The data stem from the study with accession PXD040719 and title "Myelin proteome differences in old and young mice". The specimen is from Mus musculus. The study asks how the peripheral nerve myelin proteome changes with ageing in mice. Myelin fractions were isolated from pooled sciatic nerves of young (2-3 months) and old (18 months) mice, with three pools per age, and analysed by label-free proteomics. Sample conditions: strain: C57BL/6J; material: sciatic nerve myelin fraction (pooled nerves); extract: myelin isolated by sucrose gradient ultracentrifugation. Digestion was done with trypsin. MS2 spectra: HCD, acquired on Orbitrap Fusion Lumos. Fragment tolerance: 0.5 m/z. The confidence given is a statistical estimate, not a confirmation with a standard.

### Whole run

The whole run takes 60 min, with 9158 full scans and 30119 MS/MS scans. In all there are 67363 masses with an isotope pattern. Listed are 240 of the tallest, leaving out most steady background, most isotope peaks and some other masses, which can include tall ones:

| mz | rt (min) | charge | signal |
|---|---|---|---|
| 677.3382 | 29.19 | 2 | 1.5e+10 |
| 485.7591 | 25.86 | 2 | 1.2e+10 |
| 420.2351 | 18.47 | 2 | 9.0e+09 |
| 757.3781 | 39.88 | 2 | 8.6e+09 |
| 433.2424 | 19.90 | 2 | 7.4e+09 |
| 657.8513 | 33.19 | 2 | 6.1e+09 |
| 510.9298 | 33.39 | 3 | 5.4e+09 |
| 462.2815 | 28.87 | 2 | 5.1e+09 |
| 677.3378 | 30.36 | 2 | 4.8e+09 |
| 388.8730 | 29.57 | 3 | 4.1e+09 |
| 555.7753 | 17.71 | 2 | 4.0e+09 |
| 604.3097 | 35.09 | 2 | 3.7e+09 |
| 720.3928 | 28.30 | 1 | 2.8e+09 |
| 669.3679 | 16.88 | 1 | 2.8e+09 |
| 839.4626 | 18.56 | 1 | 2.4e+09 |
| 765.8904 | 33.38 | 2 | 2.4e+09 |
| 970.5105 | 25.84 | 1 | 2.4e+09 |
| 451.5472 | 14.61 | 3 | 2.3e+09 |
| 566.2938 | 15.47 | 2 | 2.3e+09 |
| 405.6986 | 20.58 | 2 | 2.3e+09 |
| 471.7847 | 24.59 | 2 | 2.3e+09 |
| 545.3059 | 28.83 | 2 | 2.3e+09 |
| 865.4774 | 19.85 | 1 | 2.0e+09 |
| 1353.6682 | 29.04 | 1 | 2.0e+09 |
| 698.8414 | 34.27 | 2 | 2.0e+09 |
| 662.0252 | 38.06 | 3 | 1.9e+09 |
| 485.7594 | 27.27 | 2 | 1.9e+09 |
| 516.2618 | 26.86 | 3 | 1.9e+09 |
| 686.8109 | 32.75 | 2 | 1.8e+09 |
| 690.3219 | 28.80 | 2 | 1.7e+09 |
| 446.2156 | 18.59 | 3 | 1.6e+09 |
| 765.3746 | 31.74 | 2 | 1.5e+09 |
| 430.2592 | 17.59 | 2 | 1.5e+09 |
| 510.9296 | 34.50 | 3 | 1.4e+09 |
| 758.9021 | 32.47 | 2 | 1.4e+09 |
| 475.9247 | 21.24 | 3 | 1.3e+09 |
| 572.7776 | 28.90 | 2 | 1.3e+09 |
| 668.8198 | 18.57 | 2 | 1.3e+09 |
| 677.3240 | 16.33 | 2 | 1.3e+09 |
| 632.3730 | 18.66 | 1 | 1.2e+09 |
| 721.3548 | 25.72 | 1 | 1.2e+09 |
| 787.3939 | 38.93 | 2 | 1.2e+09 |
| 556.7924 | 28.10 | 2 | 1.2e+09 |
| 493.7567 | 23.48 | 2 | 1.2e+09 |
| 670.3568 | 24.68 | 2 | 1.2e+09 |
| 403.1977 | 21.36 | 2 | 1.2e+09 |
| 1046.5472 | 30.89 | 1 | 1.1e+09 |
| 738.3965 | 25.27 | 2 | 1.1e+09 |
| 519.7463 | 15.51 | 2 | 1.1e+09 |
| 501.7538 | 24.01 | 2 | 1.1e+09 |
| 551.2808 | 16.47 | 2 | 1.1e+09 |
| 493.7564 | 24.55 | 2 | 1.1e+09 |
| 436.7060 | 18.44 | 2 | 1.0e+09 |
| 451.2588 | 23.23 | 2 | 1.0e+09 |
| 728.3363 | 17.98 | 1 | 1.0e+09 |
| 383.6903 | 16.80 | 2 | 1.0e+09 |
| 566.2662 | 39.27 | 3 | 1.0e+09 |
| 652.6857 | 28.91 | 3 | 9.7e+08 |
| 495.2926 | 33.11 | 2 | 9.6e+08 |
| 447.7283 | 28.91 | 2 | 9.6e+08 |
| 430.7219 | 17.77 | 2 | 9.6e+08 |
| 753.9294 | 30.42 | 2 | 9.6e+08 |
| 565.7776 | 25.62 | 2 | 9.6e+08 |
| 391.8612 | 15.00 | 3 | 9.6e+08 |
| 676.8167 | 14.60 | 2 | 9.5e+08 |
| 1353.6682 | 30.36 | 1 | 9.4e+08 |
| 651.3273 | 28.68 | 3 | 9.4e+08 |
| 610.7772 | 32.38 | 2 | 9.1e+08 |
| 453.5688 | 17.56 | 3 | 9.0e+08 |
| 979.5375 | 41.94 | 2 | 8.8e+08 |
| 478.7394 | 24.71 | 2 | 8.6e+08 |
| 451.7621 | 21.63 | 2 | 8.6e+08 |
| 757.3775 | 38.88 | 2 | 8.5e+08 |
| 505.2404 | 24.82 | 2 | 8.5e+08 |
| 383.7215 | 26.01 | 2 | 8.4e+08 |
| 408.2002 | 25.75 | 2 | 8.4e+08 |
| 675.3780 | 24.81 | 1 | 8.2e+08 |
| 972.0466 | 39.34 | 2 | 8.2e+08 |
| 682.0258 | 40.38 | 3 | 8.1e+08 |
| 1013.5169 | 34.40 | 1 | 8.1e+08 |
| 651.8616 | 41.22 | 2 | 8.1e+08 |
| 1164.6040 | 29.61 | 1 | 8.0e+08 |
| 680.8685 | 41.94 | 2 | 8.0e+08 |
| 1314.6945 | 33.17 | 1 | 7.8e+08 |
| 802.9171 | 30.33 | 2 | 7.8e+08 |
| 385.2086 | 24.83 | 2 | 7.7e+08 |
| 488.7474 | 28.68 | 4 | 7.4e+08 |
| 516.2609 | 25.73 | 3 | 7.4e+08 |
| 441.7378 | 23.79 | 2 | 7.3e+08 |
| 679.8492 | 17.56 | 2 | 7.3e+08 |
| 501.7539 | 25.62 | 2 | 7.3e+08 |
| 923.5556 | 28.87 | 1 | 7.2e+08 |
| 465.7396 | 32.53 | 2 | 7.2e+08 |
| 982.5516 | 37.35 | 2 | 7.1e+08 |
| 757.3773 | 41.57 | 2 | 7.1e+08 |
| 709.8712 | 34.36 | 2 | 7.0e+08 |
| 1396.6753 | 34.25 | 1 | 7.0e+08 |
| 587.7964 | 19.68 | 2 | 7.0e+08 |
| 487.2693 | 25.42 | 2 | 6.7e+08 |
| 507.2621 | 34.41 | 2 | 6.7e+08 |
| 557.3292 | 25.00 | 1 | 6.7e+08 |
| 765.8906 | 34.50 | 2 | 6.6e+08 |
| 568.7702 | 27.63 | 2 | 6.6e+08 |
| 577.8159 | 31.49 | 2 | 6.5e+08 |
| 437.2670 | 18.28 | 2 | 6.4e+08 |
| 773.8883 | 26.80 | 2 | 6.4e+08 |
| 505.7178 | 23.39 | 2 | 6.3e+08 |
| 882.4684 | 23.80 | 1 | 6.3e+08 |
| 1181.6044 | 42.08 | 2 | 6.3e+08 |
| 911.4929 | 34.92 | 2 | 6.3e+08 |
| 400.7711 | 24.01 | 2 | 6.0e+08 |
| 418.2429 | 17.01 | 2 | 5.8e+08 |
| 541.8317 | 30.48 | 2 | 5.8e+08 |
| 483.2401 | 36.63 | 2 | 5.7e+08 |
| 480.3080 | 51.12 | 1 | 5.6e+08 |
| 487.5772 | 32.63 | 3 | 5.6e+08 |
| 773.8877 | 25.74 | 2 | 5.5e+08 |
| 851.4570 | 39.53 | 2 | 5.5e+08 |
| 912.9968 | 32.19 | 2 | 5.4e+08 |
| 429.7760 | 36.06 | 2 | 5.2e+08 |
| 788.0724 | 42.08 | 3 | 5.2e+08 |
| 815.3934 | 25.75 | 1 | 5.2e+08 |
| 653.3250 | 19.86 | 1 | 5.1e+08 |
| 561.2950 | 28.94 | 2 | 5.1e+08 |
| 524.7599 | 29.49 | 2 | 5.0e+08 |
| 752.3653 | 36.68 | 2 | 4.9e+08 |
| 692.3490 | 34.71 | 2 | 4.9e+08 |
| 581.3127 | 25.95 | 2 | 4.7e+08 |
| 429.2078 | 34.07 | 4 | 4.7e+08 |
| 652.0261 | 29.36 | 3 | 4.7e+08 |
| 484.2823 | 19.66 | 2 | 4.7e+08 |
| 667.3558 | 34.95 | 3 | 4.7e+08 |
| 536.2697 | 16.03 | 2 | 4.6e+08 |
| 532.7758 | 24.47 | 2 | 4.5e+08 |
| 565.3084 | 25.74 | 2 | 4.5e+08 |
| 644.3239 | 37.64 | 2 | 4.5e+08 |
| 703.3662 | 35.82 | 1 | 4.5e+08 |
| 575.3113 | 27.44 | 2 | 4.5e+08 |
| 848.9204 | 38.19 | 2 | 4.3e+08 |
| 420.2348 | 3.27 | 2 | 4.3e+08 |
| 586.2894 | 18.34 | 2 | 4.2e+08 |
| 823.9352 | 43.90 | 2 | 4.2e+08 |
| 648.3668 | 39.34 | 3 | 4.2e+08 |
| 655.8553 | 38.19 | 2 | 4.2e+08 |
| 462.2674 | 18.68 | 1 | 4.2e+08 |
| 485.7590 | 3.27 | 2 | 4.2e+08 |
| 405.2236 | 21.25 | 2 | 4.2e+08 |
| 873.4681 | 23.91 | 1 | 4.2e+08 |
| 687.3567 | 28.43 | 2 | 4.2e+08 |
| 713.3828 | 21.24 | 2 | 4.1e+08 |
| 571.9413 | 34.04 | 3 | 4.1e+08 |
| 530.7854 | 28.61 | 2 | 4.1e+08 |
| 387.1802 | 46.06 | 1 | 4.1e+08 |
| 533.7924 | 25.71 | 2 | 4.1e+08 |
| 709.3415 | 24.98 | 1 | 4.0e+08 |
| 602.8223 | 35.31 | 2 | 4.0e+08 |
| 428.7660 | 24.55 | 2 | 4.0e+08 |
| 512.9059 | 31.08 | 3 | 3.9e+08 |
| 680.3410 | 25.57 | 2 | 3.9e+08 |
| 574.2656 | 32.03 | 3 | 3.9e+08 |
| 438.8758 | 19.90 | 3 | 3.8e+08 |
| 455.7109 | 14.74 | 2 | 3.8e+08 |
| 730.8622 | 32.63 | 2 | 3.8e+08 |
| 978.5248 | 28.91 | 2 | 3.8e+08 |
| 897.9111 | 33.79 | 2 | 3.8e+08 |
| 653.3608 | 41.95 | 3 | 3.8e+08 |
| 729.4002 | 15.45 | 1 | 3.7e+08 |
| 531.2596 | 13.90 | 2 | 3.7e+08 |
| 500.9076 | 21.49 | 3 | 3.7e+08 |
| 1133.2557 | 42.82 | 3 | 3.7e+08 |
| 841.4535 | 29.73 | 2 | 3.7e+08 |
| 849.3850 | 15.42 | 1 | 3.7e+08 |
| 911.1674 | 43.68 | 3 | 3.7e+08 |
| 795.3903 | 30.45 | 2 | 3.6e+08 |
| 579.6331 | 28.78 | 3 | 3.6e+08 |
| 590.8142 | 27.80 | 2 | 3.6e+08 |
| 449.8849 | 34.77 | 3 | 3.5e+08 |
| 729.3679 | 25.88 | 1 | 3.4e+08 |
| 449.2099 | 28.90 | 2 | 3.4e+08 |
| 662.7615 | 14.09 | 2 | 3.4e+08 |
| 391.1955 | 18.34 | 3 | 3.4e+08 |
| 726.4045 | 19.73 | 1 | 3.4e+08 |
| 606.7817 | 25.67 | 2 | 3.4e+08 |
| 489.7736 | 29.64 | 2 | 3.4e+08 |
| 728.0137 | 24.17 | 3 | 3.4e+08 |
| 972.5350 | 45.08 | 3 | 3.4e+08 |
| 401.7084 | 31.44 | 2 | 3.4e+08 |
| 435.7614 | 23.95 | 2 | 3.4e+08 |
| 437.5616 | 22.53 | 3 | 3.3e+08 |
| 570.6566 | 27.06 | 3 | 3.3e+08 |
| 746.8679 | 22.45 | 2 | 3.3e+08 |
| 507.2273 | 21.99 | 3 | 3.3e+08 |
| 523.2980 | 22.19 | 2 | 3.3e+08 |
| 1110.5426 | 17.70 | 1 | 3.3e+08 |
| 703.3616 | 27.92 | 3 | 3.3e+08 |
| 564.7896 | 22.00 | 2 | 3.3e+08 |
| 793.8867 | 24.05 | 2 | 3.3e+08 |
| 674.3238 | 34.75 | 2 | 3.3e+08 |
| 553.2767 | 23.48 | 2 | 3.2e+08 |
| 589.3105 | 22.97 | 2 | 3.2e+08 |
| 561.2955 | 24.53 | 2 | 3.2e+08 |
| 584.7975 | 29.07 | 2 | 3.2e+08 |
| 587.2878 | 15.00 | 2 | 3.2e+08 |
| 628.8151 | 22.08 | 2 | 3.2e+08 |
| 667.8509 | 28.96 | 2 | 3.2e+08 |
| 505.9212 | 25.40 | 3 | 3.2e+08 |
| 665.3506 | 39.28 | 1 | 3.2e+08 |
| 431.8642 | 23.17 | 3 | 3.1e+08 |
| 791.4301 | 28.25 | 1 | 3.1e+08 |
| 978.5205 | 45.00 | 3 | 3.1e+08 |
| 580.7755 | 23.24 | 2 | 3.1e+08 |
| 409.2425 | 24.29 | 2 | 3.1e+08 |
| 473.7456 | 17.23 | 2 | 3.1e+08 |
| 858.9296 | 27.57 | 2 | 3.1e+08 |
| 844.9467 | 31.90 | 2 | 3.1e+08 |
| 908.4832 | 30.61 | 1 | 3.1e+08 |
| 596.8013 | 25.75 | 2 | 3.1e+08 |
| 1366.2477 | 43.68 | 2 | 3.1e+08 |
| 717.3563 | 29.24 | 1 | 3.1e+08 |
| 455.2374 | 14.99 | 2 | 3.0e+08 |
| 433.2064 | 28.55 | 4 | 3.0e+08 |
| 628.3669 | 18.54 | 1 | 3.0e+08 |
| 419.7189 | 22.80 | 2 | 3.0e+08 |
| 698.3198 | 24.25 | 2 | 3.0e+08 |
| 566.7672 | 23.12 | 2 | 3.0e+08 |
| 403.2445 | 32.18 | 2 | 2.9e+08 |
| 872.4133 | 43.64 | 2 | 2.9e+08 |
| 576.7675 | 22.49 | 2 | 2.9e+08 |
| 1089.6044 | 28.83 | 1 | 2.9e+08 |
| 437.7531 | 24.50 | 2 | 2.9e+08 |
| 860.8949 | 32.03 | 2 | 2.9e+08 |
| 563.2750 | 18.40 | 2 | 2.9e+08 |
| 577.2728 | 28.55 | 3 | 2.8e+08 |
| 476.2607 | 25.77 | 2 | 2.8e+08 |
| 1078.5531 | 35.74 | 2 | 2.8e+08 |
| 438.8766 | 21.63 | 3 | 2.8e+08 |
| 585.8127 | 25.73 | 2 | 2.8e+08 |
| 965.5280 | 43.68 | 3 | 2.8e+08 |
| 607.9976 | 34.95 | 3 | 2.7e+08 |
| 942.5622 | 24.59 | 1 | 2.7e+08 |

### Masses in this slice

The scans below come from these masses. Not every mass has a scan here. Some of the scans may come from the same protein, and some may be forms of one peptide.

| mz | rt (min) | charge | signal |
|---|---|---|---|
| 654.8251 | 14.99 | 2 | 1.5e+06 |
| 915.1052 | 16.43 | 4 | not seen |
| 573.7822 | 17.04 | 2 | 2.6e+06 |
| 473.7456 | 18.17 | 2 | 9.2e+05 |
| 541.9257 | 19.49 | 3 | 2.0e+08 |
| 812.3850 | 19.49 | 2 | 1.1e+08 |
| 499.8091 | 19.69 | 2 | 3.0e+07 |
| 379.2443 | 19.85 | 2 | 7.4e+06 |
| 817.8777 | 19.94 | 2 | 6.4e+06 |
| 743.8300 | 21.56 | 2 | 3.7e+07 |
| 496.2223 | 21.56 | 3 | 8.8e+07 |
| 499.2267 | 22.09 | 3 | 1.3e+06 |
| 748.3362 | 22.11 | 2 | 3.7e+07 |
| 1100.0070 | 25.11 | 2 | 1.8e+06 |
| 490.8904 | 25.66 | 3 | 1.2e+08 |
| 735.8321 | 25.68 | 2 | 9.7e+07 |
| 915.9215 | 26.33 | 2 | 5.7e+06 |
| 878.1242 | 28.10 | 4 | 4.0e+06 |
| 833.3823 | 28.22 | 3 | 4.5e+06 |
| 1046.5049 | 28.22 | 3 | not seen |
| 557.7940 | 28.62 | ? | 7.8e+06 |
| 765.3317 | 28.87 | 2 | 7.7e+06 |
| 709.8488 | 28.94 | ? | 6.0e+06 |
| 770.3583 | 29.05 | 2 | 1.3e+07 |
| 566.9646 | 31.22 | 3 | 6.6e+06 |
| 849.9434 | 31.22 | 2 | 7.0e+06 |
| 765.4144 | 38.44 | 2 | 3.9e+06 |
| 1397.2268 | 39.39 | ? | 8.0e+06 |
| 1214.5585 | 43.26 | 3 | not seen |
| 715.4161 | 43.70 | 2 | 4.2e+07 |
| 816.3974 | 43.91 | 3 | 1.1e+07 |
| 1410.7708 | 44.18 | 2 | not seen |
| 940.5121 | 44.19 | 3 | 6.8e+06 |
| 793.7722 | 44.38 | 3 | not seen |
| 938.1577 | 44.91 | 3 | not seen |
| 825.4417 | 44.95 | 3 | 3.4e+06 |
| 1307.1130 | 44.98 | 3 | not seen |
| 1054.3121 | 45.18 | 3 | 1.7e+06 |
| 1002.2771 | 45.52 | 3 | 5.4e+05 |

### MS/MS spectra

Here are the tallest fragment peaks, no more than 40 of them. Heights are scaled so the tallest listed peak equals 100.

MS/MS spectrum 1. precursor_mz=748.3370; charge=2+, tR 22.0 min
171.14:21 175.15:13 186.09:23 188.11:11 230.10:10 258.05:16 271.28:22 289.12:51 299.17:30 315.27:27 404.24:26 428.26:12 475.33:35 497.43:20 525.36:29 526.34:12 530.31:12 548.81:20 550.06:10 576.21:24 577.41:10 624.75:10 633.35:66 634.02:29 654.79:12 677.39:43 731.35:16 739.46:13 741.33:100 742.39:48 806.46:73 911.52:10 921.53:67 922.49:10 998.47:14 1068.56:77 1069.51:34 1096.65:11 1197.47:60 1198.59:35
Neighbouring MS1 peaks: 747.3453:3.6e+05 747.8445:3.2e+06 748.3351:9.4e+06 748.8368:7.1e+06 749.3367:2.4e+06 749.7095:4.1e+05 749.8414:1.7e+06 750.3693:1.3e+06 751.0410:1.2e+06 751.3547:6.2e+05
Peak annotations: 175.15 [y1], 289.12 [y2], 404.24 [y3], 475.33 [y4], 576.21 [y5], 677.39 [y6], 806.46 [y7], 921.53 [y8], 1068.56 [y9], 1197.47 [y10], 171.14 [b2], 299.17 [b3], 428.26 [b4], 271.28 [a3 or y2-H2O], 739.46 [p-H2O 2+], 922.49 [y8 isotope], 1069.51 [y9 isotope], 1198.59 [y10 isotope]
First choice: LGQEFDETTADNR (99%)
Protein: Myelin P2 protein (Pmp2, P24526)

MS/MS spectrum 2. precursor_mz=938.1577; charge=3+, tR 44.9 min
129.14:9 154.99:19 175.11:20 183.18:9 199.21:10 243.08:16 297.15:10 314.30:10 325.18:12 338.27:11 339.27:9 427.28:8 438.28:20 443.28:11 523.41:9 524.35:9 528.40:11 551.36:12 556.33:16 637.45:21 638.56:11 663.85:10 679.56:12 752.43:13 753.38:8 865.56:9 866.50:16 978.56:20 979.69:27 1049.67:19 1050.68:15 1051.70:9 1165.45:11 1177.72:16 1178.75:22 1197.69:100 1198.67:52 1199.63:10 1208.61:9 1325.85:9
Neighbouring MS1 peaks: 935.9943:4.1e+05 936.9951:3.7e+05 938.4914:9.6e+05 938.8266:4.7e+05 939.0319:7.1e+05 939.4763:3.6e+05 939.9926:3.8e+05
Peak annotations: 175.11 [y1], 338.27 [y2], 637.45 [y4], 752.43 [y5], 865.56 [y6], 978.56 [y7], 1049.67 [y8], 1177.72 [y9], 243.08 [b2], 443.28 [b4], 556.33 [b5], 528.40 [a5], 638.56 [y4 isotope], 1050.68 [y8 isotope]
First choice: LEEALLFSGQFTDALQALIDWLYR (90%)
Protein: Dystonin (Dst, Q91ZU6)

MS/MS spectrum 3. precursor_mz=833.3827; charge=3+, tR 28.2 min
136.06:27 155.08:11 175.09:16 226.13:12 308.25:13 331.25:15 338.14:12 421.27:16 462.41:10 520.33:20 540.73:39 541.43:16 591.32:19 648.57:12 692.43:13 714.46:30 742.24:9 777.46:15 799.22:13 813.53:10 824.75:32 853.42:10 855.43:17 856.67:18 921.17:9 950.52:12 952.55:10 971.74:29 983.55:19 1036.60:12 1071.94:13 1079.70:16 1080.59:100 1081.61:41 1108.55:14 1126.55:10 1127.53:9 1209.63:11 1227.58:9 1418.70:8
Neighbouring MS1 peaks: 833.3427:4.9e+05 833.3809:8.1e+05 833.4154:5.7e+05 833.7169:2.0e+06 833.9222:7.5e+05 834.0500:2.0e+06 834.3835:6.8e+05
Peak annotations: 175.09 [y1], 462.41 [y4], 591.32 [y5], 692.43 [y6], 855.43 [y7], 983.55 [y9], 1080.59 [y10], 540.73 [y10 2+], 1209.63 [y11], 308.25 [b3], 155.08 [b3 2+], 421.27 [b4], 520.33 [b5], 777.46 [b8], 1126.55 [b11], 1418.70 [b13], 1108.55 [b11-H2O], 813.53 [b16-H2O 2+], 136.06 [imm Y], 1081.61 [y10 isotope], 1127.53 [b11 isotope]
First choice: VAHIVAGEM(+15.99)DSYEPGAYTEGVMR (99%)
Protein: Catenin alpha-3 (Ctnna3, Q65CL1)

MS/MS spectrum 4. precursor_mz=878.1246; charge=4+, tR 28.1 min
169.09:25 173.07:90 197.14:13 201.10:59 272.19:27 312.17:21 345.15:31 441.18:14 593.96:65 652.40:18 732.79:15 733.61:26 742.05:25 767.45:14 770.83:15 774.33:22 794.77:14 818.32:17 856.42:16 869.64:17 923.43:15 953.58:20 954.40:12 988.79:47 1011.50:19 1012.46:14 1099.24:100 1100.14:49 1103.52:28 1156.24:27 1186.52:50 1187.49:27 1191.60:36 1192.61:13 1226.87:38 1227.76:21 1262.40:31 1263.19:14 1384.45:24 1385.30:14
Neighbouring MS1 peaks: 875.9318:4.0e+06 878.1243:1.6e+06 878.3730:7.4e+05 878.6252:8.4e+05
Peak annotations: 652.40 [y11 2+], 1156.24 [y20 2+], 201.10 [b2], 272.19 [b3], 856.42 [b9], 173.07 [a2]
First choice: TVATGDPVDEAAALPGHPQDTYDPEADHECCER (90%)
Protein: Potassium voltage-gated channel subfamily A member 2 (Kcna2, P63141)

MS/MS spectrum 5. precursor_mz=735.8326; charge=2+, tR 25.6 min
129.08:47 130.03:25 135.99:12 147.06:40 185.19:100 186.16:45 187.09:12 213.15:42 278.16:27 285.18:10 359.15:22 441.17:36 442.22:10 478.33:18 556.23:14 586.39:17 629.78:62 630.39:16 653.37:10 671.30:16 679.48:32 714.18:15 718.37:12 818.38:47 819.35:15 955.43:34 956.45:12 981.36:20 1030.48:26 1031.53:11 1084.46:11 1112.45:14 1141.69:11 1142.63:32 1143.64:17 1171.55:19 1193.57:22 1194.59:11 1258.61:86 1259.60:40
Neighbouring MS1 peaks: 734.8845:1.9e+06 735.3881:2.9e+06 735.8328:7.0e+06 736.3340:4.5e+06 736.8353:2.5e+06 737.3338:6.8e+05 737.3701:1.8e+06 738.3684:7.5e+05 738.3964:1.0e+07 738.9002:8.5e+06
Peak annotations: 147.06 [y1], 278.16 [y2], 441.17 [y3], 556.23 [y4], 671.30 [y5], 818.38 [y6], 955.43 [y7], 478.33 [y7 2+], 1084.46 [y8], 1171.55 [y9], 586.39 [y9 2+], 1258.61 [y10], 629.78 [y10 2+], 679.48 [y11 2+], 213.15 [b2], 653.37 [b6], 1030.48 [b9], 1193.57 [b10], 129.08 [y1-H2O], 185.19 [a2], 135.99 [imm Y], 442.22 [y3 isotope], 819.35 [y6 isotope], 956.45 [y7 isotope], 1031.53 [b9 isotope], 1194.59 [b10 isotope], 1259.60 [y10 isotope]
First choice: LVSSEHFDDYMK (99%)
Protein: Myelin P2 protein (Pmp2, P24526)

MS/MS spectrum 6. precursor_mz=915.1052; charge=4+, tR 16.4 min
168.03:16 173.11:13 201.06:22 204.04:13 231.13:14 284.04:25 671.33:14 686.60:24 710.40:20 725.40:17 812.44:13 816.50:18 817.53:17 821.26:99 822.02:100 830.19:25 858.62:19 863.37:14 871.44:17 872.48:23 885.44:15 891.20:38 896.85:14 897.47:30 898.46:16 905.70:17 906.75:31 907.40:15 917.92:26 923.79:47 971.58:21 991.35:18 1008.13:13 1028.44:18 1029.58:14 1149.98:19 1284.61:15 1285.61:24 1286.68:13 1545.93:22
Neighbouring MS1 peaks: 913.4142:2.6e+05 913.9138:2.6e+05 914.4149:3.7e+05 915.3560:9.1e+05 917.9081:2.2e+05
Peak annotations: none made
First choice: no confident match

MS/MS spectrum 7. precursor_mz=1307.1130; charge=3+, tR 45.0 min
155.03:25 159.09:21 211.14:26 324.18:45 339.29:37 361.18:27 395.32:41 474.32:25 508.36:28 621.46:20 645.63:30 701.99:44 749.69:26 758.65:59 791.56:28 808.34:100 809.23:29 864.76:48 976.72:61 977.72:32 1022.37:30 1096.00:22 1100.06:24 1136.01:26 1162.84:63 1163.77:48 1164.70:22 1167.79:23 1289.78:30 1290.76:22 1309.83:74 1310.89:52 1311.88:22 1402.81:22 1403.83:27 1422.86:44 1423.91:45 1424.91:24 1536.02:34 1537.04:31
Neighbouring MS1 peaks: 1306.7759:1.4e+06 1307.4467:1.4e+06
Peak annotations: 361.18 [y3], 791.56 [y7], 976.72 [y9], 1162.84 [y10], 1309.83 [y11], 1422.86 [y12], 1536.02 [y13], 1022.37 [y18 2+], 1096.00 [y19 2+], 621.46 [b5], 1289.78 [b11], 645.63 [b11 2+], 1402.81 [b12], 701.99 [b12 2+], 758.65 [b13 2+], 808.34 [b14 2+], 864.76 [b15 2+], 749.69 [b13-H2O 2+], 474.32 [b4 or y4], 1100.06 [y29 3+ or b19 2+], 159.09 [imm W], 977.72 [y9 isotope], 1163.77 [y10 isotope], 1290.76 [b11 isotope], 1310.89 [y11 isotope], 1423.91 [y12 isotope], 1537.04 [y13 isotope]
First choice: TVSWFSPNEKILIVIFPILAILLFWGKFGILTLK picked at isotope +2 (85%)
Protein: Leukocyte surface antigen CD47 (Cd47, Q61735)

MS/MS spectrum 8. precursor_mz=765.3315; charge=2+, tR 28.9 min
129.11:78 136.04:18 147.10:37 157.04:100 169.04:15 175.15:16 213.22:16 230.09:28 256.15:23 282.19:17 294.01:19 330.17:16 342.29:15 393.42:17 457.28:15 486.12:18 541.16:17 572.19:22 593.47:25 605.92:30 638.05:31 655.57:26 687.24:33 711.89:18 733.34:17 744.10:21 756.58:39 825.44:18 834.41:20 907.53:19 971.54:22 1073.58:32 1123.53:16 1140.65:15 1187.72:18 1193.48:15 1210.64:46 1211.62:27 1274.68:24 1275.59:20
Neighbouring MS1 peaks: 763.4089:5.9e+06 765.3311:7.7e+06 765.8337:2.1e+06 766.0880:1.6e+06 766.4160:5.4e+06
Peak annotations: 147.10 [y1], 294.01 [y2], 457.28 [y3], 572.19 [y4], 687.24 [y5], 834.41 [y6], 971.54 [y7], 486.12 [y7 2+], 1274.68 [y10], 638.05 [y10 2+], 157.04 [b1], 256.15 [b2], 1073.58 [b9], 541.16 [b5-H2O], 825.44 [b7-H2O], 129.11 [a1], 756.58 [p-H2O 2+], 136.04 [imm Y], 1275.59 [y10 isotope]
First choice: (+43.01)-LVSSEHFDDYM(+15.99)K (90%)
Protein: Myelin P2 protein (Pmp2, P24526)

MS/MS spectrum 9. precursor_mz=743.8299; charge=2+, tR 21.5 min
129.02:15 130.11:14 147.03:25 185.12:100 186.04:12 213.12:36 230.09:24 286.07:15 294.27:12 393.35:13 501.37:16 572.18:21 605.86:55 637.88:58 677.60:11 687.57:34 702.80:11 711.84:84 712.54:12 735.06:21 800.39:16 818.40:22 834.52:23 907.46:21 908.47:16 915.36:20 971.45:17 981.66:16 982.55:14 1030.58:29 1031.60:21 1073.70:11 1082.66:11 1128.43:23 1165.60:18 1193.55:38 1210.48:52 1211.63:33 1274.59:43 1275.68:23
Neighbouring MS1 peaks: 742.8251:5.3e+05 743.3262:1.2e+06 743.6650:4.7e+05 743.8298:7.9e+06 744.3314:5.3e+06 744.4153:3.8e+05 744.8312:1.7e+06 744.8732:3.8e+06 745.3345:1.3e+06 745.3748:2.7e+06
Relative to scan 5, the neutral mass is about 15.99 Da heavier. Shared peaks include that scan's b2, b9, b10 and y1. Shifted by that mass: scan 5's y2 to 294.27, y4 to 572.18, y6 to 834.52, y7 to 971.45, y10 to 1274.59.
Peak annotations: 147.03 [y1], 294.27 [y2], 572.18 [y4], 834.52 [y6], 971.45 [y7], 1274.59 [y10], 637.88 [y10 2+], 213.12 [b2], 800.39 [b7], 915.36 [b8], 1030.58 [b9], 1193.55 [b10], 129.02 [y1-H2O], 185.12 [a2], 1165.60 [a10], 687.57 [y11 2+ or y5], 735.06 [p-H2O 2+], 1031.60 [b9 isotope], 1275.68 [y10 isotope]
First choice: LVSSEHFDDYM(+15.99)K (99%)
Protein: Myelin P2 protein (Pmp2, P24526)

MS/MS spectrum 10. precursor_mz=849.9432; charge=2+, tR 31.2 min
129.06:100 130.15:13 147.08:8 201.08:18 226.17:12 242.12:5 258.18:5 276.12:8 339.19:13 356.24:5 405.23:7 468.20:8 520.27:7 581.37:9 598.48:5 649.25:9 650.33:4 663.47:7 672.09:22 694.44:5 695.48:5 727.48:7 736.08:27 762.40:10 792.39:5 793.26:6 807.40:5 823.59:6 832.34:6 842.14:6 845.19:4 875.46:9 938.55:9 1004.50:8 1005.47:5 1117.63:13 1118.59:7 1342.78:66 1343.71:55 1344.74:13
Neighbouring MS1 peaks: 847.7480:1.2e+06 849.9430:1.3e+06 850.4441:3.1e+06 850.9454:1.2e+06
Peak annotations: 147.08 [y1], 276.12 [y2], 405.23 [y3], 520.27 [y4], 649.25 [y5], 762.40 [y6], 875.46 [y7], 1004.50 [y8], 1117.63 [y9], 1342.78 [y11], 672.09 [y11 2+], 736.08 [y12 2+], 792.39 [y13 2+], 695.48 [b6], 129.06 [y1-H2O], 258.18 [y2-H2O], 339.19 [b3-H2O], 807.40 [b7-NH3], 581.37 [b10-H2O 2+], 201.08 [a2], 650.33 [y5 isotope], 1005.47 [y8 isotope], 1118.59 [y9 isotope], 1343.71 [y11 isotope]
First choice: DIKPQLELIEDEEK (99%)
Protein: Microtubule-associated protein 1B (Map1b, P14873)

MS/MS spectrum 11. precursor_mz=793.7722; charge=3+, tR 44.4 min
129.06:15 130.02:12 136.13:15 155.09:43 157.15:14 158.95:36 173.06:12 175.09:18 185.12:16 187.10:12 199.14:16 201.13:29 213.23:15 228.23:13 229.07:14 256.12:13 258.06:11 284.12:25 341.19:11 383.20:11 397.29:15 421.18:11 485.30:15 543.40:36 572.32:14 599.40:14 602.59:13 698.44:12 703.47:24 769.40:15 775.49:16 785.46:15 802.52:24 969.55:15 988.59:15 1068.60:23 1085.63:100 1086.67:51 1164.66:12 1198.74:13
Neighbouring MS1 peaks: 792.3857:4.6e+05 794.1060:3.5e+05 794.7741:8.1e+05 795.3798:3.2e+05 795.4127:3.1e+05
Peak annotations: 175.09 [y1], 572.32 [y5], 703.47 [y6], 802.52 [y7], 988.59 [y8], 1085.63 [y9], 543.40 [y9 2+], 1198.74 [y10], 185.12 [b2], 485.30 [b4], 599.40 [b5], 969.55 [b8], 1068.60 [b9], 785.46 [y7-NH3], 1164.66 [b10-NH3], 157.15 [a2 or y1-H2O], 158.95 [imm W], 1086.67 [y9 isotope]
First choice: AIWNNIQEVLLPWVMNLIGR (99%)
Protein: Anoctamin-6 (Ano6, Q6P9J9)

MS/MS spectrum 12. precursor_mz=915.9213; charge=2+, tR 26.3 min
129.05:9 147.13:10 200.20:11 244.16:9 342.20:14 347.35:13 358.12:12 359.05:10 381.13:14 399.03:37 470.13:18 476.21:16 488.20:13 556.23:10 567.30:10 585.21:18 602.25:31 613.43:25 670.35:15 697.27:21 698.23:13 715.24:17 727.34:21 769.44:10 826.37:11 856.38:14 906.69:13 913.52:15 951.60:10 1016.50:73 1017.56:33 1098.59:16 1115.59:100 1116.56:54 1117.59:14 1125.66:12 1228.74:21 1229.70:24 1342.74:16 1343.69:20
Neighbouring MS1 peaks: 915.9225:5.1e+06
Peak annotations: 147.13 [y1], 347.35 [y3], 476.21 [y4], 613.43 [y5], 727.34 [y6], 826.37 [y7], 913.52 [y8], 1016.50 [y9], 1115.59 [y10], 1228.74 [y11], 1342.74 [y12], 488.20 [b5], 602.25 [b6], 715.24 [b7], 129.05 [y1-H2O], 1098.59 [y10-NH3], 342.20 [b3-H2O], 399.03 [b4-H2O], 470.13 [b5-H2O], 585.21 [b6-NH3], 697.27 [b7-H2O], 906.69 [p-H2O 2+], 1017.56 [y9 isotope], 1116.56 [y10 isotope]
First choice: EDDGANIVCSVNHESLK picked at isotope +1 (99%)
Protein: Cell adhesion molecule 3 (Cadm3, Q99N28)

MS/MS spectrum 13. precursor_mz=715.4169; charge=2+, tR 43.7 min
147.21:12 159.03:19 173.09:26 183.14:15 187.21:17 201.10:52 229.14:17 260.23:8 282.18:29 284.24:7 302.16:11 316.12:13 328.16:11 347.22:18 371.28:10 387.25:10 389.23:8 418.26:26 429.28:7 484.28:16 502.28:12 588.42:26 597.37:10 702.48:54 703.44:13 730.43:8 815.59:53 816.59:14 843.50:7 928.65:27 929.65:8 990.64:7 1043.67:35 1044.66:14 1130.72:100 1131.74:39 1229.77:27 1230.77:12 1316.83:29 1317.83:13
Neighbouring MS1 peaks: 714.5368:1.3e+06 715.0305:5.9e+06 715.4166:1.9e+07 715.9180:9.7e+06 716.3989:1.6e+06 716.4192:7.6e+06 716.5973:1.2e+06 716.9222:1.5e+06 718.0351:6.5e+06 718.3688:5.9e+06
Peak annotations: 147.21 [y1], 260.23 [y2], 347.22 [y3], 418.26 [y4], 588.42 [y6], 702.48 [y7], 815.59 [y8], 928.65 [y9], 1043.67 [y10], 1130.72 [y11], 1229.77 [y12], 1316.83 [y13], 201.10 [b2], 387.25 [b4], 502.28 [b5], 183.14 [b2-H2O], 282.18 [b3-H2O], 484.28 [b5-H2O], 597.37 [b6-H2O], 173.09 [a2], 703.44 [y7 isotope], 816.59 [y8 isotope], 929.65 [y9 isotope], 1044.66 [y10 isotope], 1131.74 [y11 isotope], 1230.77 [y12 isotope], 1317.83 [y13 isotope]
First choice: ISVSDLINGIASLK (99%)
Protein: Leukocyte surface antigen CD47 (Cd47, Q61735)

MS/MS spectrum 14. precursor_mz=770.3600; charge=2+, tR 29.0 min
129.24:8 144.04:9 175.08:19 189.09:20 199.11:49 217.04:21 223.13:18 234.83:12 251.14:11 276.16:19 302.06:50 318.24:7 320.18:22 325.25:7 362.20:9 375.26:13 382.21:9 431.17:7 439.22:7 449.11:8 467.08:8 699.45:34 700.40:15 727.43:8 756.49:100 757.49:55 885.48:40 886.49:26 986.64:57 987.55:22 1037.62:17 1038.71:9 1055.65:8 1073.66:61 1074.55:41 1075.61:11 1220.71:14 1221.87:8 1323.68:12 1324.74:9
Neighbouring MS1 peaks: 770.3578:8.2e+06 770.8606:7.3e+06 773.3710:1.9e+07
Peak annotations: 175.08 [y1], 276.16 [y2], 375.26 [y3], 699.45 [y6], 756.49 [y7], 885.48 [y8], 986.64 [y9], 1073.66 [y10], 1220.71 [y11], 1323.68 [y12], 217.04 [b2], 320.18 [b3], 467.08 [b4], 1055.65 [y10-H2O], 199.11 [b2-H2O], 302.06 [b3-H2O], 449.11 [b4-H2O], 189.09 [a2], 439.22 [a4], 700.40 [y6 isotope], 757.49 [y7 isotope], 886.49 [y8 isotope], 987.55 [y9 isotope], 1074.55 [y10 isotope], 1221.87 [y11 isotope], 1324.74 [y12 isotope]
First choice: DTCFSTEGPNLVTR (99%)
Protein: Albumin (Alb, P07724)

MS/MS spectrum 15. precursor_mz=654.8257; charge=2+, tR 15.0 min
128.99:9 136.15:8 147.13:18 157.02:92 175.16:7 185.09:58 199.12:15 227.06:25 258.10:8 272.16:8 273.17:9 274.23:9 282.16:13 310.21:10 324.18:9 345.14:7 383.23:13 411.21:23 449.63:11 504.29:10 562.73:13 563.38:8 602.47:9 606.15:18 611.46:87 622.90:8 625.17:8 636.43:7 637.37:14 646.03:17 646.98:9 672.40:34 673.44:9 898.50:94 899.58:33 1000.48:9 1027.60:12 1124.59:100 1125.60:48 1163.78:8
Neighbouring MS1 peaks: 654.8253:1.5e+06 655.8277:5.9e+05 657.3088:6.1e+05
Peak annotations: 147.13 [y1], 504.29 [y5], 672.40 [y7], 898.50 [y9], 449.63 [y9 2+], 1027.60 [y10], 1124.59 [y11], 562.73 [y11 2+], 611.46 [y12 2+], 185.09 [b2], 282.16 [b3], 411.21 [b4], 637.37 [b6], 258.10 [y2-NH3], 602.47 [y12-H2O 2+], 157.02 [a2], 383.23 [a4], 646.03 [p-H2O 2+], 673.44 [y7 isotope], 899.58 [y9 isotope], 1125.60 [y11 isotope]
First choice: SPPEPEPAGTAQK (99%)
Protein: Breast carcinoma-amplified sequence 1 homolog (Bcas1, Q80YN3)

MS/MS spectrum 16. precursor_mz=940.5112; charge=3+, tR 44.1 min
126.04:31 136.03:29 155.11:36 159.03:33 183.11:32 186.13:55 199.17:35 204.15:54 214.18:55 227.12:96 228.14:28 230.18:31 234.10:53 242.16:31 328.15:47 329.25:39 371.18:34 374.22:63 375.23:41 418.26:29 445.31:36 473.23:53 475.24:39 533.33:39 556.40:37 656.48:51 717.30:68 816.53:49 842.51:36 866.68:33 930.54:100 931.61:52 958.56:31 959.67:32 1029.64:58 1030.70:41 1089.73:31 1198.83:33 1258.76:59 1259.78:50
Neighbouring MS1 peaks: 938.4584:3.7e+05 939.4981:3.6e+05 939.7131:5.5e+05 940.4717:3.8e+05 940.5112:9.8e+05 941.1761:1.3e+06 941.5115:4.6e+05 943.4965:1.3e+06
Peak annotations: 234.10 [y2], 418.26 [y4], 533.33 [y5], 717.30 [y7], 816.53 [y8], 930.54 [y9], 1029.64 [y10], 1258.76 [y12], 214.18 [b2], 328.15 [b3], 475.24 [b4], 1089.73 [b10], 958.56 [b9-H2O], 186.13 [a2], 931.61 [y9 isotope], 1030.70 [y10 isotope], 1259.78 [y12 isotope]
First choice: NVNFLTSTVIPEFVTQVNVALDALSK (90%)
Protein: Catenin alpha-3 (Ctnna3, Q65CL1)

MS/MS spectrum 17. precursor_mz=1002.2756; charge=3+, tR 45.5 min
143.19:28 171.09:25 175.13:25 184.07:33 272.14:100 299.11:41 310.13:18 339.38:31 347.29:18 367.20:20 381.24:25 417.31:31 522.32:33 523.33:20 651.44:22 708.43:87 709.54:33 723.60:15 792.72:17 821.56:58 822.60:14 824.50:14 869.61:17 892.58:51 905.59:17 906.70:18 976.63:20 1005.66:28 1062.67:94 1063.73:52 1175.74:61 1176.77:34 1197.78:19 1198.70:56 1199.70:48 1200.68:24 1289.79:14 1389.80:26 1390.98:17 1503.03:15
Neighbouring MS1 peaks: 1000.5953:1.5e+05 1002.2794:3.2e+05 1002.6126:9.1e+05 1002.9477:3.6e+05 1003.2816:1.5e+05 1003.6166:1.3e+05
Peak annotations: 175.13 [y1], 651.44 [y5], 708.43 [y6], 821.56 [y7], 892.58 [y8], 1005.66 [y9], 1062.67 [y10], 1175.74 [y11], 171.09 [b2], 299.11 [b3], 905.59 [b9], 976.63 [b10], 143.19 [a2], 906.70 [b19-H2O 2+ or y18-NH3 2+], 1389.80 [b15 or y13], 1503.03 [y14 or b16], 709.54 [y6 isotope], 822.60 [y7 isotope]
First choice: GIQPSPVLLASLGVGLLTLLGLALGTYLVR (99%)
Protein: NADH-cytochrome b5 reductase 1 (Cyb5r1, Q9DB73)

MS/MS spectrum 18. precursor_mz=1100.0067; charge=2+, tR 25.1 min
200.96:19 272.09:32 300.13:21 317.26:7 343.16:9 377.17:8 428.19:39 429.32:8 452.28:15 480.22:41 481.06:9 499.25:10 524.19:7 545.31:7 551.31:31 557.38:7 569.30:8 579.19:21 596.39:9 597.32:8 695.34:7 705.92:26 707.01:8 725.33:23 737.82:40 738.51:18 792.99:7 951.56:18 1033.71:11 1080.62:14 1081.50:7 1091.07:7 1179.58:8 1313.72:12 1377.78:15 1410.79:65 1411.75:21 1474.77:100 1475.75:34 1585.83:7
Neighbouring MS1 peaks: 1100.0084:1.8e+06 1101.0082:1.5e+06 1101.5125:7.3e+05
Peak annotations: 695.34 [y6], 951.56 [y9], 1080.62 [y10], 1179.58 [y11], 1377.78 [y13], 1474.77 [y14], 737.82 [y14 2+], 725.33 [b7], 1585.83 [y15-NH3], 792.99 [y15-H2O 2+], 377.17 [b4-H2O], 480.22 [b5-H2O], 569.30 [a6], 1091.07 [p-H2O 2+], 481.06 [b5-H2O isotope], 1081.50 [y10 isotope], 1475.75 [y14 isotope]
First choice: EPAPCVQPPTVEANAM(+15.99)QTGDK (90%)
Protein: Breast carcinoma-amplified sequence 1 homolog (Bcas1, Q80YN3)

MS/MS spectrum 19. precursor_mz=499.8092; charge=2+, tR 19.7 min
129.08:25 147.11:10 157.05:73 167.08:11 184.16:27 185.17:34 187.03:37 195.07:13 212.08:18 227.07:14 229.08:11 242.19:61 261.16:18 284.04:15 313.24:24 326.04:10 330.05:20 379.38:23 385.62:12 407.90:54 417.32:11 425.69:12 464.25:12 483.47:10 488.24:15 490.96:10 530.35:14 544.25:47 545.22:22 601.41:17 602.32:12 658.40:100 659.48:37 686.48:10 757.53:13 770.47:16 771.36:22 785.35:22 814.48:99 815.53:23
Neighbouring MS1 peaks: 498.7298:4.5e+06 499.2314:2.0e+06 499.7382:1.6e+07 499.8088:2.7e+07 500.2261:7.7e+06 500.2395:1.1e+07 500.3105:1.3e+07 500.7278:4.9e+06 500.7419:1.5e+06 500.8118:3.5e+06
Peak annotations: 147.11 [y1], 417.32 [y3], 488.24 [y4], 601.41 [y5], 658.40 [y6], 757.53 [y7], 379.38 [y7 2+], 814.48 [y8], 407.90 [y8 2+], 464.25 [y9 2+], 185.17 [b2], 242.19 [b3], 129.08 [y1-H2O], 167.08 [b2-H2O], 157.05 [a2], 313.24 [a4], 490.96 [p-H2O 2+], 659.48 [y6 isotope], 815.53 [y8 isotope]
First choice: ALGVGLANRK (99%)
Protein: Myelin P2 protein (Pmp2, P24526)

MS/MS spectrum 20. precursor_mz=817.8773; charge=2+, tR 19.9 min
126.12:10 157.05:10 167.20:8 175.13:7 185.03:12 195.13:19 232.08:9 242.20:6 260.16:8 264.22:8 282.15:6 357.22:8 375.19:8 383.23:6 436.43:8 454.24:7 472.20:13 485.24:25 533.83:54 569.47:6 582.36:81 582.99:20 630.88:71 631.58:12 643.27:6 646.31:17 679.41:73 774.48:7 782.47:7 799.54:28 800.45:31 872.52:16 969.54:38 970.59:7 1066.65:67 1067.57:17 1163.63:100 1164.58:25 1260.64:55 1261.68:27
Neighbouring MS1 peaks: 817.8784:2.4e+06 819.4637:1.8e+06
Peak annotations: 175.13 [y1], 232.08 [y2], 646.31 [y6], 872.52 [y8], 969.54 [y9], 485.24 [y9 2+], 1066.65 [y10], 533.83 [y10 2+], 1163.63 [y11], 582.36 [y11 2+], 1260.64 [y12], 630.88 [y12 2+], 679.41 [y13 2+], 774.48 [y15 2+], 375.19 [b4], 472.20 [b5], 569.47 [b6], 157.05 [y1-H2O], 260.16 [b3-H2O], 357.22 [b4-H2O], 454.24 [b5-H2O], 970.59 [y9 isotope], 1067.57 [y10 isotope], 1164.58 [y11 isotope], 1261.68 [y12 isotope]
First choice: SCSPPPPPPEPTSEGR (99%)
Protein: Breast carcinoma-amplified sequence 1 homolog (Bcas1, Q80YN3)

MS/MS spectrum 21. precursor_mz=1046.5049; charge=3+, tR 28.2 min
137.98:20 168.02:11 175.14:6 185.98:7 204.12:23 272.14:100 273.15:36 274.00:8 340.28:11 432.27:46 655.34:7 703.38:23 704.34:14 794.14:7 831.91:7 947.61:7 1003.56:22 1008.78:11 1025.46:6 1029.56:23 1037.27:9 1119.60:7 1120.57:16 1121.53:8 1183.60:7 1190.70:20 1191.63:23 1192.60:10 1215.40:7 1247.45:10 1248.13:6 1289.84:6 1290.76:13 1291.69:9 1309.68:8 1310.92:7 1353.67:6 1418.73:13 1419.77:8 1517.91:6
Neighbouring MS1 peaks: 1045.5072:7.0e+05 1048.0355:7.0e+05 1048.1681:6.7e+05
Peak annotations: 204.12 [y2], 168.02 [y3 2+], 432.27 [y4], 1008.78 [y29 3+], 340.28 [b3], 1003.56 [b9], 1247.45 [b24 2+], 831.91 [b24 3+]
First choice: IPEINSSDM(+15.99)SAHVTSPSGHVTEAEIVPMGK picked at isotope +1 (40%) / IP(+15.99)EINSSDMSAHVTSPSGHVTEAEIVPMGK picked at isotope +1 (10%) / IPEINSSDMSAHVTSP(+15.99)SGHVTEAEIVPMGK picked at isotope +1 (5%)
Protein: Filamin-B (Flnb, Q80X90), if the peptide is right

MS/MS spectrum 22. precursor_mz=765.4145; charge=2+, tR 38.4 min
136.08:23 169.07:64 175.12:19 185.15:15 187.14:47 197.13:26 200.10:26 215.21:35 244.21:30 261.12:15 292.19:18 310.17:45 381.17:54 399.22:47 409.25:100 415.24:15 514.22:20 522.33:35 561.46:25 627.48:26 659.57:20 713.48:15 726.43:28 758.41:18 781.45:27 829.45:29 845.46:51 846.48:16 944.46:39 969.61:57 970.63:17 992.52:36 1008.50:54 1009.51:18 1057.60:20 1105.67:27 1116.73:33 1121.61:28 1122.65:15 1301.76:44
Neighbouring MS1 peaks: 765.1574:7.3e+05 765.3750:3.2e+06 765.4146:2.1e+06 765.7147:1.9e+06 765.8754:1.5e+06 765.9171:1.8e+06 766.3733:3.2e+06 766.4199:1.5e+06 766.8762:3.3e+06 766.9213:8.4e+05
Peak annotations: 244.21 [y2], 969.61 [y9], 1116.73 [y10], 215.21 [b2], 561.46 [b5], 399.22 [y4-NH3], 726.43 [y7-NH3], 197.13 [b2-H2O], 187.14 [a2], 970.63 [y9 isotope]
First choice: TLAQFPETLLGDPK (90%)
Protein: Potassium voltage-gated channel subfamily A member 2 (Kcna2, P63141)

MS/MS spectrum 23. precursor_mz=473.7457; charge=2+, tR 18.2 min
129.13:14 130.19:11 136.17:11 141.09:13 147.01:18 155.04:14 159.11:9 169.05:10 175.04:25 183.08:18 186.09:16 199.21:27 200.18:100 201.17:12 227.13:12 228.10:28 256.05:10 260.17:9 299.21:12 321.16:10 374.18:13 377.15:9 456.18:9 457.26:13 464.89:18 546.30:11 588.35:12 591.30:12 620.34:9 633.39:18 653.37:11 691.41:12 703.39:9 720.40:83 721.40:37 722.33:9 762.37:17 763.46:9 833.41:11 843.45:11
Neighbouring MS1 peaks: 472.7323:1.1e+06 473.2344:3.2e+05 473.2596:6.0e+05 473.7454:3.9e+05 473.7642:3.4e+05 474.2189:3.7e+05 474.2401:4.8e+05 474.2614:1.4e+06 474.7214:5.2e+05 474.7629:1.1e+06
Peak annotations: 175.04 [y1], 591.30 [y5], 720.40 [y6], 833.41 [y7], 227.13 [b2], 653.37 [b6-H2O], 199.21 [a2], 464.89 [p-H2O 2+], 721.40 [y6 isotope]
First choice: LLEGEETR (80%)
Protein: Neurofilament medium polypeptide (Nefm, P08553) (or a close relative), if the peptide is right

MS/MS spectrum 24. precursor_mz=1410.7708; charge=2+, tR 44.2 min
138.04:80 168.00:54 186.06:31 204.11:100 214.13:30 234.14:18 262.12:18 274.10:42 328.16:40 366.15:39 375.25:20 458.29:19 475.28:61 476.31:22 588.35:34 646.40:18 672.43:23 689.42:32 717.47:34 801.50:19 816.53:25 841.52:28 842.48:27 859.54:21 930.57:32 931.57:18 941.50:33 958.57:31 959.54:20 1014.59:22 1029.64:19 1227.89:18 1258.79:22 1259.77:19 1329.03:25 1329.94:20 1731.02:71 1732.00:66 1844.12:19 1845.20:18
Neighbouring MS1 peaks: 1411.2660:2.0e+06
Peak annotations: 234.14 [y2], 646.40 [y6], 717.47 [y7], 816.53 [y8], 930.57 [y9], 1029.64 [y10], 1258.79 [y12], 1731.02 [y16], 1844.12 [y17], 214.13 [b2], 328.16 [b3], 475.28 [b4], 588.35 [b5], 689.42 [b6], 458.29 [b4-NH3], 672.43 [b6-NH3], 859.54 [b8-H2O], 958.57 [b9-H2O], 186.06 [a2], 476.31 [b4 isotope], 931.57 [y9 isotope], 1259.77 [y12 isotope], 1732.00 [y16 isotope], 1845.20 [y17 isotope]
First choice: NVNFLTSTVIPEFVTQVNVALDALSK picked at isotope +1 (99%)
Protein: Catenin alpha-3 (Ctnna3, Q65CL1)

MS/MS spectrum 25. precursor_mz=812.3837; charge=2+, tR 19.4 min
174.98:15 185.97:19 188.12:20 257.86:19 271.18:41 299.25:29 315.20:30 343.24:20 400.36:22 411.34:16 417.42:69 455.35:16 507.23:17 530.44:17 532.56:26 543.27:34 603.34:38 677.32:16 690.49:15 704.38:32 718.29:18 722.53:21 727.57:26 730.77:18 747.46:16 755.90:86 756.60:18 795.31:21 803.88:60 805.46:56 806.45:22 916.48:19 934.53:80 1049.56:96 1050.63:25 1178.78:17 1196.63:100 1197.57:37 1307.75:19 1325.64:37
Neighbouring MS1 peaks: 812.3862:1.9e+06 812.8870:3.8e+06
Relative to scan 1, this peptide measures about 128.09 Da heavier. Shared peaks include that scan's b3. Shifted by that mass: that scan's y2 to 417.42 (y3 here), y4 to 603.34 (y5 here), y5 to 704.38 (y6 here), y6 to 805.46 (y7 here), y7 to 934.53 (y8 here).
Peak annotations: 417.42 [y3], 603.34 [y5], 704.38 [y6], 805.46 [y7], 934.53 [y8], 1049.56 [y9], 1196.63 [y10], 1325.64 [y11], 727.57 [y12 2+], 755.90 [y13 2+], 299.25 [b3], 690.49 [b6], 916.48 [y8-H2O], 1307.75 [y11-H2O], 411.34 [b4-NH3], 271.18 [a3], 400.36 [a4 or y3-NH3], 803.88 [p-H2O 2+], 806.45 [y7 isotope], 1050.63 [y9 isotope], 1197.57 [y10 isotope]
First choice: LGQEFDETTADNRK (99%)
Protein: Myelin P2 protein (Pmp2, P24526)

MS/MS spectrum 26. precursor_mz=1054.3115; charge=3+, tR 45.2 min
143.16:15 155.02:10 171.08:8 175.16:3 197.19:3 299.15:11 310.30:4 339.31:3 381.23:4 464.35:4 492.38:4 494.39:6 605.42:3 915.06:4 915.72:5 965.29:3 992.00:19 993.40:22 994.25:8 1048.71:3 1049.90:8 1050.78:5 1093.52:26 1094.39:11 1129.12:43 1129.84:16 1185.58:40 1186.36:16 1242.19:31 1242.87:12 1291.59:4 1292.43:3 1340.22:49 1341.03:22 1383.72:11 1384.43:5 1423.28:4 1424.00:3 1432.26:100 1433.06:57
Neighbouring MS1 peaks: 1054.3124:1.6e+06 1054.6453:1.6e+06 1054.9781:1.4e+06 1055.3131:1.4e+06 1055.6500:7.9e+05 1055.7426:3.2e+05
Compared with scan 17, the neutral mass is about 156.11 Da heavier. Recurring here: scan 17's b2, b3 and y1. Shifted by that mass: that scan's y8 to 1048.71 (y9 here).
Peak annotations: 175.16 [y1], 1048.71 [y9], 915.06 [y17 2+], 993.40 [y19 2+], 1049.90 [y20 2+], 1093.52 [y21 2+], 1129.12 [y22 2+], 1185.58 [y23 2+], 1242.19 [y24 2+], 1291.59 [y25 2+], 1340.22 [y26 2+], 1383.72 [y27 2+], 1432.26 [y28 2+], 171.08 [b2], 299.15 [b3], 143.16 [a2]
First choice: GIQPSPVLLASLGVGLLTLLGLALGTYLVRR (90%)
Protein: NADH-cytochrome b5 reductase 1 (Cyb5r1, Q9DB73)

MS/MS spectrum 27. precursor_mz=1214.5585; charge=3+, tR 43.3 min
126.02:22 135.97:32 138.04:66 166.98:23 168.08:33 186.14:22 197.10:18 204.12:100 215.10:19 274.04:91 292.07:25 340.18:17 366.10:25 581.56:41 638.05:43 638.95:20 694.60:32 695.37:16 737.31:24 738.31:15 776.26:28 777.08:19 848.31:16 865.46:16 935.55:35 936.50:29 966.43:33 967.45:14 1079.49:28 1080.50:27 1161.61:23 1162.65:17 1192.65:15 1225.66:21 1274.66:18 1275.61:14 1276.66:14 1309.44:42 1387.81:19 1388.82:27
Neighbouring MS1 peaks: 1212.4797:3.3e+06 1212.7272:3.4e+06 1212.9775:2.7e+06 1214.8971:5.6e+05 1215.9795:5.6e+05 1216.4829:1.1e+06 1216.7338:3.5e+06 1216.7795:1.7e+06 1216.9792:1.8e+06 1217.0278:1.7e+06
Peak annotations: 166.98 [y3 2+], 935.55 [b7], 1161.61 [b9], 581.56 [b9 2+], 1274.66 [b10], 638.05 [b10 2+], 1387.81 [b11], 694.60 [b11 2+], 776.26 [b12 2+], 135.97 [imm Y], 1162.65 [b9 isotope], 1275.61 [b10 isotope]
First choice: RHPYFYAPELLYYAEQYNEILTQCCAEADK (60%)
Protein: Albumin (Alb, P07724), if the peptide is right

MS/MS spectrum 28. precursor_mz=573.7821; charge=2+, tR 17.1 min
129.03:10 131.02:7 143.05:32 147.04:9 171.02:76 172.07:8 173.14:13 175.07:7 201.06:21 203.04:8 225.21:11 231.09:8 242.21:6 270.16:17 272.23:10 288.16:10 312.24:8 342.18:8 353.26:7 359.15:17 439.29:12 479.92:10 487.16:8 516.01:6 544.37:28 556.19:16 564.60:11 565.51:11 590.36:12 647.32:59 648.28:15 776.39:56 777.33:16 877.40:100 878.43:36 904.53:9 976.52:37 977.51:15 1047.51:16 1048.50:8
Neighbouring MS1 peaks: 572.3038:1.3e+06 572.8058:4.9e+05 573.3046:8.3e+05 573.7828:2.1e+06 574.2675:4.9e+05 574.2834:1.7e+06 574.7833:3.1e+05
Peak annotations: 175.07 [y1], 359.15 [y3], 487.16 [y4], 590.36 [y5], 647.32 [y6], 776.39 [y7], 877.40 [y8], 439.29 [y8 2+], 976.52 [y9], 1047.51 [y10], 171.02 [b2], 270.16 [b3], 342.18 [y3-NH3], 479.92 [y9-H2O 2+], 353.26 [b4-H2O], 143.05 [a2], 242.21 [a3], 648.28 [y6 isotope], 777.33 [y7 isotope], 878.43 [y8 isotope], 977.51 [y9 isotope], 1048.50 [y10 isotope]
First choice: VAVTEGCQPSR (99%)
Protein: Filamin-B (Flnb, Q80X90)

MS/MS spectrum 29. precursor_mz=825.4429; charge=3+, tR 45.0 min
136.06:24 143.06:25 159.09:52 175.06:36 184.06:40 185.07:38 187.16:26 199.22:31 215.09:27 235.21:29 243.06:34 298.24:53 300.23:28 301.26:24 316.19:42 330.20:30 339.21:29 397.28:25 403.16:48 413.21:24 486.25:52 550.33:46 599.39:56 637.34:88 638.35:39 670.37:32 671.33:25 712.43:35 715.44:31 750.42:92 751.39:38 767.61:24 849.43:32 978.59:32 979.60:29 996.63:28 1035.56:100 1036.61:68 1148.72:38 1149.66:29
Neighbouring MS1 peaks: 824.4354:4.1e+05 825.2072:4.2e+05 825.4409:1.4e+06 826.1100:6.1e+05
Peak annotations: 175.06 [y1], 403.16 [y4], 550.33 [y5], 637.34 [y6], 750.42 [y7], 849.43 [y8], 978.59 [y9], 1035.56 [y10], 1148.72 [y11], 486.25 [b4], 599.39 [b5], 300.23 [b5 2+], 712.43 [b6], 996.63 [b9], 339.21 [b3-H2O], 143.06 [a2], 159.09 [imm W], 638.35 [y6 isotope], 751.39 [y7 isotope], 1036.61 [y10 isotope], 1149.66 [y11 isotope]
First choice: AVWEILGNLSEILGEVLSFGGNR picked at isotope +1 (99%)
Protein: BAG family molecular chaperone regulator 5 (Bag5, Q8CI32)

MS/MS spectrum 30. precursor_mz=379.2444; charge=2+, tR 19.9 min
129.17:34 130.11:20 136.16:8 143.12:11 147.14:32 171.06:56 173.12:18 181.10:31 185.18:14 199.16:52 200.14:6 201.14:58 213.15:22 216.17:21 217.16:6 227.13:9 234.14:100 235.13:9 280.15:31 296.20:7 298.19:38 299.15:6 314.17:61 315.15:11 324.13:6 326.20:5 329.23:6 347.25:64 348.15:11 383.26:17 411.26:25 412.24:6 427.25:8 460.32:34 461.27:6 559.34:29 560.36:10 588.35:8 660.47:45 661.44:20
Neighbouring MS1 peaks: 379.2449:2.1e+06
Peak annotations: 147.14 [y1], 234.14 [y2], 347.25 [y3], 460.32 [y4], 559.34 [y5], 660.47 [y6], 199.16 [b2], 298.19 [b3], 411.26 [b4], 129.17 [y1-H2O], 216.17 [y2-H2O], 329.23 [y3-H2O], 181.10 [b2-H2O], 171.06 [a2], 383.26 [a4], 280.15 [b3-H2O or y5 2+], 412.24 [b4 isotope], 461.27 [y4 isotope], 560.36 [y5 isotope], 661.44 [y6 isotope]
First choice: PTVIISK (98%)
Protein: Myelin P2 protein (Pmp2, P24526)

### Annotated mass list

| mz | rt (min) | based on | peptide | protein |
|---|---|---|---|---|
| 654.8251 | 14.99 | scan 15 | SPPEPEPAGTAQK | Bcas1 |
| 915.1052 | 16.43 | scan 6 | unknown | - |
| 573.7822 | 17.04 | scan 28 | VAVTEGCQPSR | Flnb |
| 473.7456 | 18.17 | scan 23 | LLEGEETR (uncertain) | Nefm (or a close relative), if the peptide is right |
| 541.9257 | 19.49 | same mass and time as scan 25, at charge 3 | LGQEFDETTADNRK | Pmp2 |
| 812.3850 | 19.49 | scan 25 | LGQEFDETTADNRK | Pmp2 |
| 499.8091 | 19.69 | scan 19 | ALGVGLANRK | Pmp2 |
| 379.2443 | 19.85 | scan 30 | PTVIISK | Pmp2 |
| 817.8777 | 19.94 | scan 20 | SCSPPPPPPEPTSEGR | Bcas1 |
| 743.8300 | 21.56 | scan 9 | LVSSEHFDDYM(+15.99)K | Pmp2 |
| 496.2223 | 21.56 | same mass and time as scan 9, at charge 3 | LVSSEHFDDYM(+15.99)K | Pmp2 |
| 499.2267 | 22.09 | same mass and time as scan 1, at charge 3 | LGQEFDETTADNR | Pmp2 |
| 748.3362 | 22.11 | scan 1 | LGQEFDETTADNR | Pmp2 |
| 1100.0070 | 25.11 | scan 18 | EPAPCVQPPTVEANAM(+15.99)QTGDK | Bcas1 |
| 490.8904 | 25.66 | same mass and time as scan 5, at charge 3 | LVSSEHFDDYMK | Pmp2 |
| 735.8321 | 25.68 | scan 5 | LVSSEHFDDYMK | Pmp2 |
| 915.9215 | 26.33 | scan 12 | EDDGANIVCSVNHESLK picked at isotope +1 | Cadm3 |
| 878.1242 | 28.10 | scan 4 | TVATGDPVDEAAALPGHPQDTYDPEADHECCER | Kcna2 |
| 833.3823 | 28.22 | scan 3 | VAHIVAGEM(+15.99)DSYEPGAYTEGVMR | Ctnna3 |
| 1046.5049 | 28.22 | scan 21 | IPEINSSDM(+15.99)SAHVTSPSGHVTEAEIVPMGK picked at isotope +1 (only a guess) | Flnb, if the peptide is right |
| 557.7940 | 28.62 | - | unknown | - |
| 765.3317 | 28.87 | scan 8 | (+43.01)-LVSSEHFDDYM(+15.99)K | Pmp2 |
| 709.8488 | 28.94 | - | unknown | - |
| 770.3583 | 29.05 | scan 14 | DTCFSTEGPNLVTR | Alb |
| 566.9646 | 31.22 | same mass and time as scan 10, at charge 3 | DIKPQLELIEDEEK | Map1b |
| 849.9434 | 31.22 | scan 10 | DIKPQLELIEDEEK | Map1b |
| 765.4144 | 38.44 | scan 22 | TLAQFPETLLGDPK | Kcna2 |
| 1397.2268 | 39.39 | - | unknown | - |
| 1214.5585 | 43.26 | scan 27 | RHPYFYAPELLYYAEQYNEILTQCCAEADK (uncertain) | Alb, if the peptide is right |
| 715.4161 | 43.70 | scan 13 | ISVSDLINGIASLK | Cd47 |
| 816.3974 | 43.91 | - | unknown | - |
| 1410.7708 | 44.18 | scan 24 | NVNFLTSTVIPEFVTQVNVALDALSK picked at isotope +1 | Ctnna3 |
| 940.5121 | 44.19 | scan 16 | NVNFLTSTVIPEFVTQVNVALDALSK | Ctnna3 |
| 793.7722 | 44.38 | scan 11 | AIWNNIQEVLLPWVMNLIGR | Ano6 |
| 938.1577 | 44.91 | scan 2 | LEEALLFSGQFTDALQALIDWLYR | Dst |
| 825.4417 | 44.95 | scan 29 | AVWEILGNLSEILGEVLSFGGNR picked at isotope +1 | Bag5 |
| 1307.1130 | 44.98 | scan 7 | TVSWFSPNEKILIVIFPILAILLFWGKFGILTLK picked at isotope +2 | Cd47 |
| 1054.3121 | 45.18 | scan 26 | GIQPSPVLLASLGVGLLTLLGLALGTYLVRR | Cyb5r1 |
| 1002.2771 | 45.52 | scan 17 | GIQPSPVLLASLGVGLLTLLGLALGTYLVR | Cyb5r1 |

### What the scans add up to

- Scans 1, 5, 8, 9, 19, 25 and 30: 5 peptides of Myelin P2 protein (Pmp2, P24526). These scans cover residues 11-32, 39-45 and 67-80 of its 132 residues.
- Scans 3, 16 and 24: 2 peptides of Catenin alpha-3 (Ctnna3, Q65CL1). These scans cover residues 547-595 of its 895 residues.
- Scans 4 and 22: 2 peptides of Potassium voltage-gated channel subfamily A member 2 (Kcna2, P63141). These scans cover residues 2-34 and 50-63 of its 499 residues.
- Scans 7 and 13: 2 peptides of Leukocyte surface antigen CD47 (Cd47, Q61735). These scans cover residues 86-99 and 131-164 of its 303 residues.
- Scans 15, 18 and 20: 3 peptides of Breast carcinoma-amplified sequence 1 homolog (Bcas1, Q80YN3). These scans cover residues 388-403, 525-537 and 570-590 of its 633 residues.
- Scans 17 and 26: 2 peptides of NADH-cytochrome b5 reductase 1 (Cyb5r1, Q9DB73). These scans cover residues 2-32 of its 305 residues.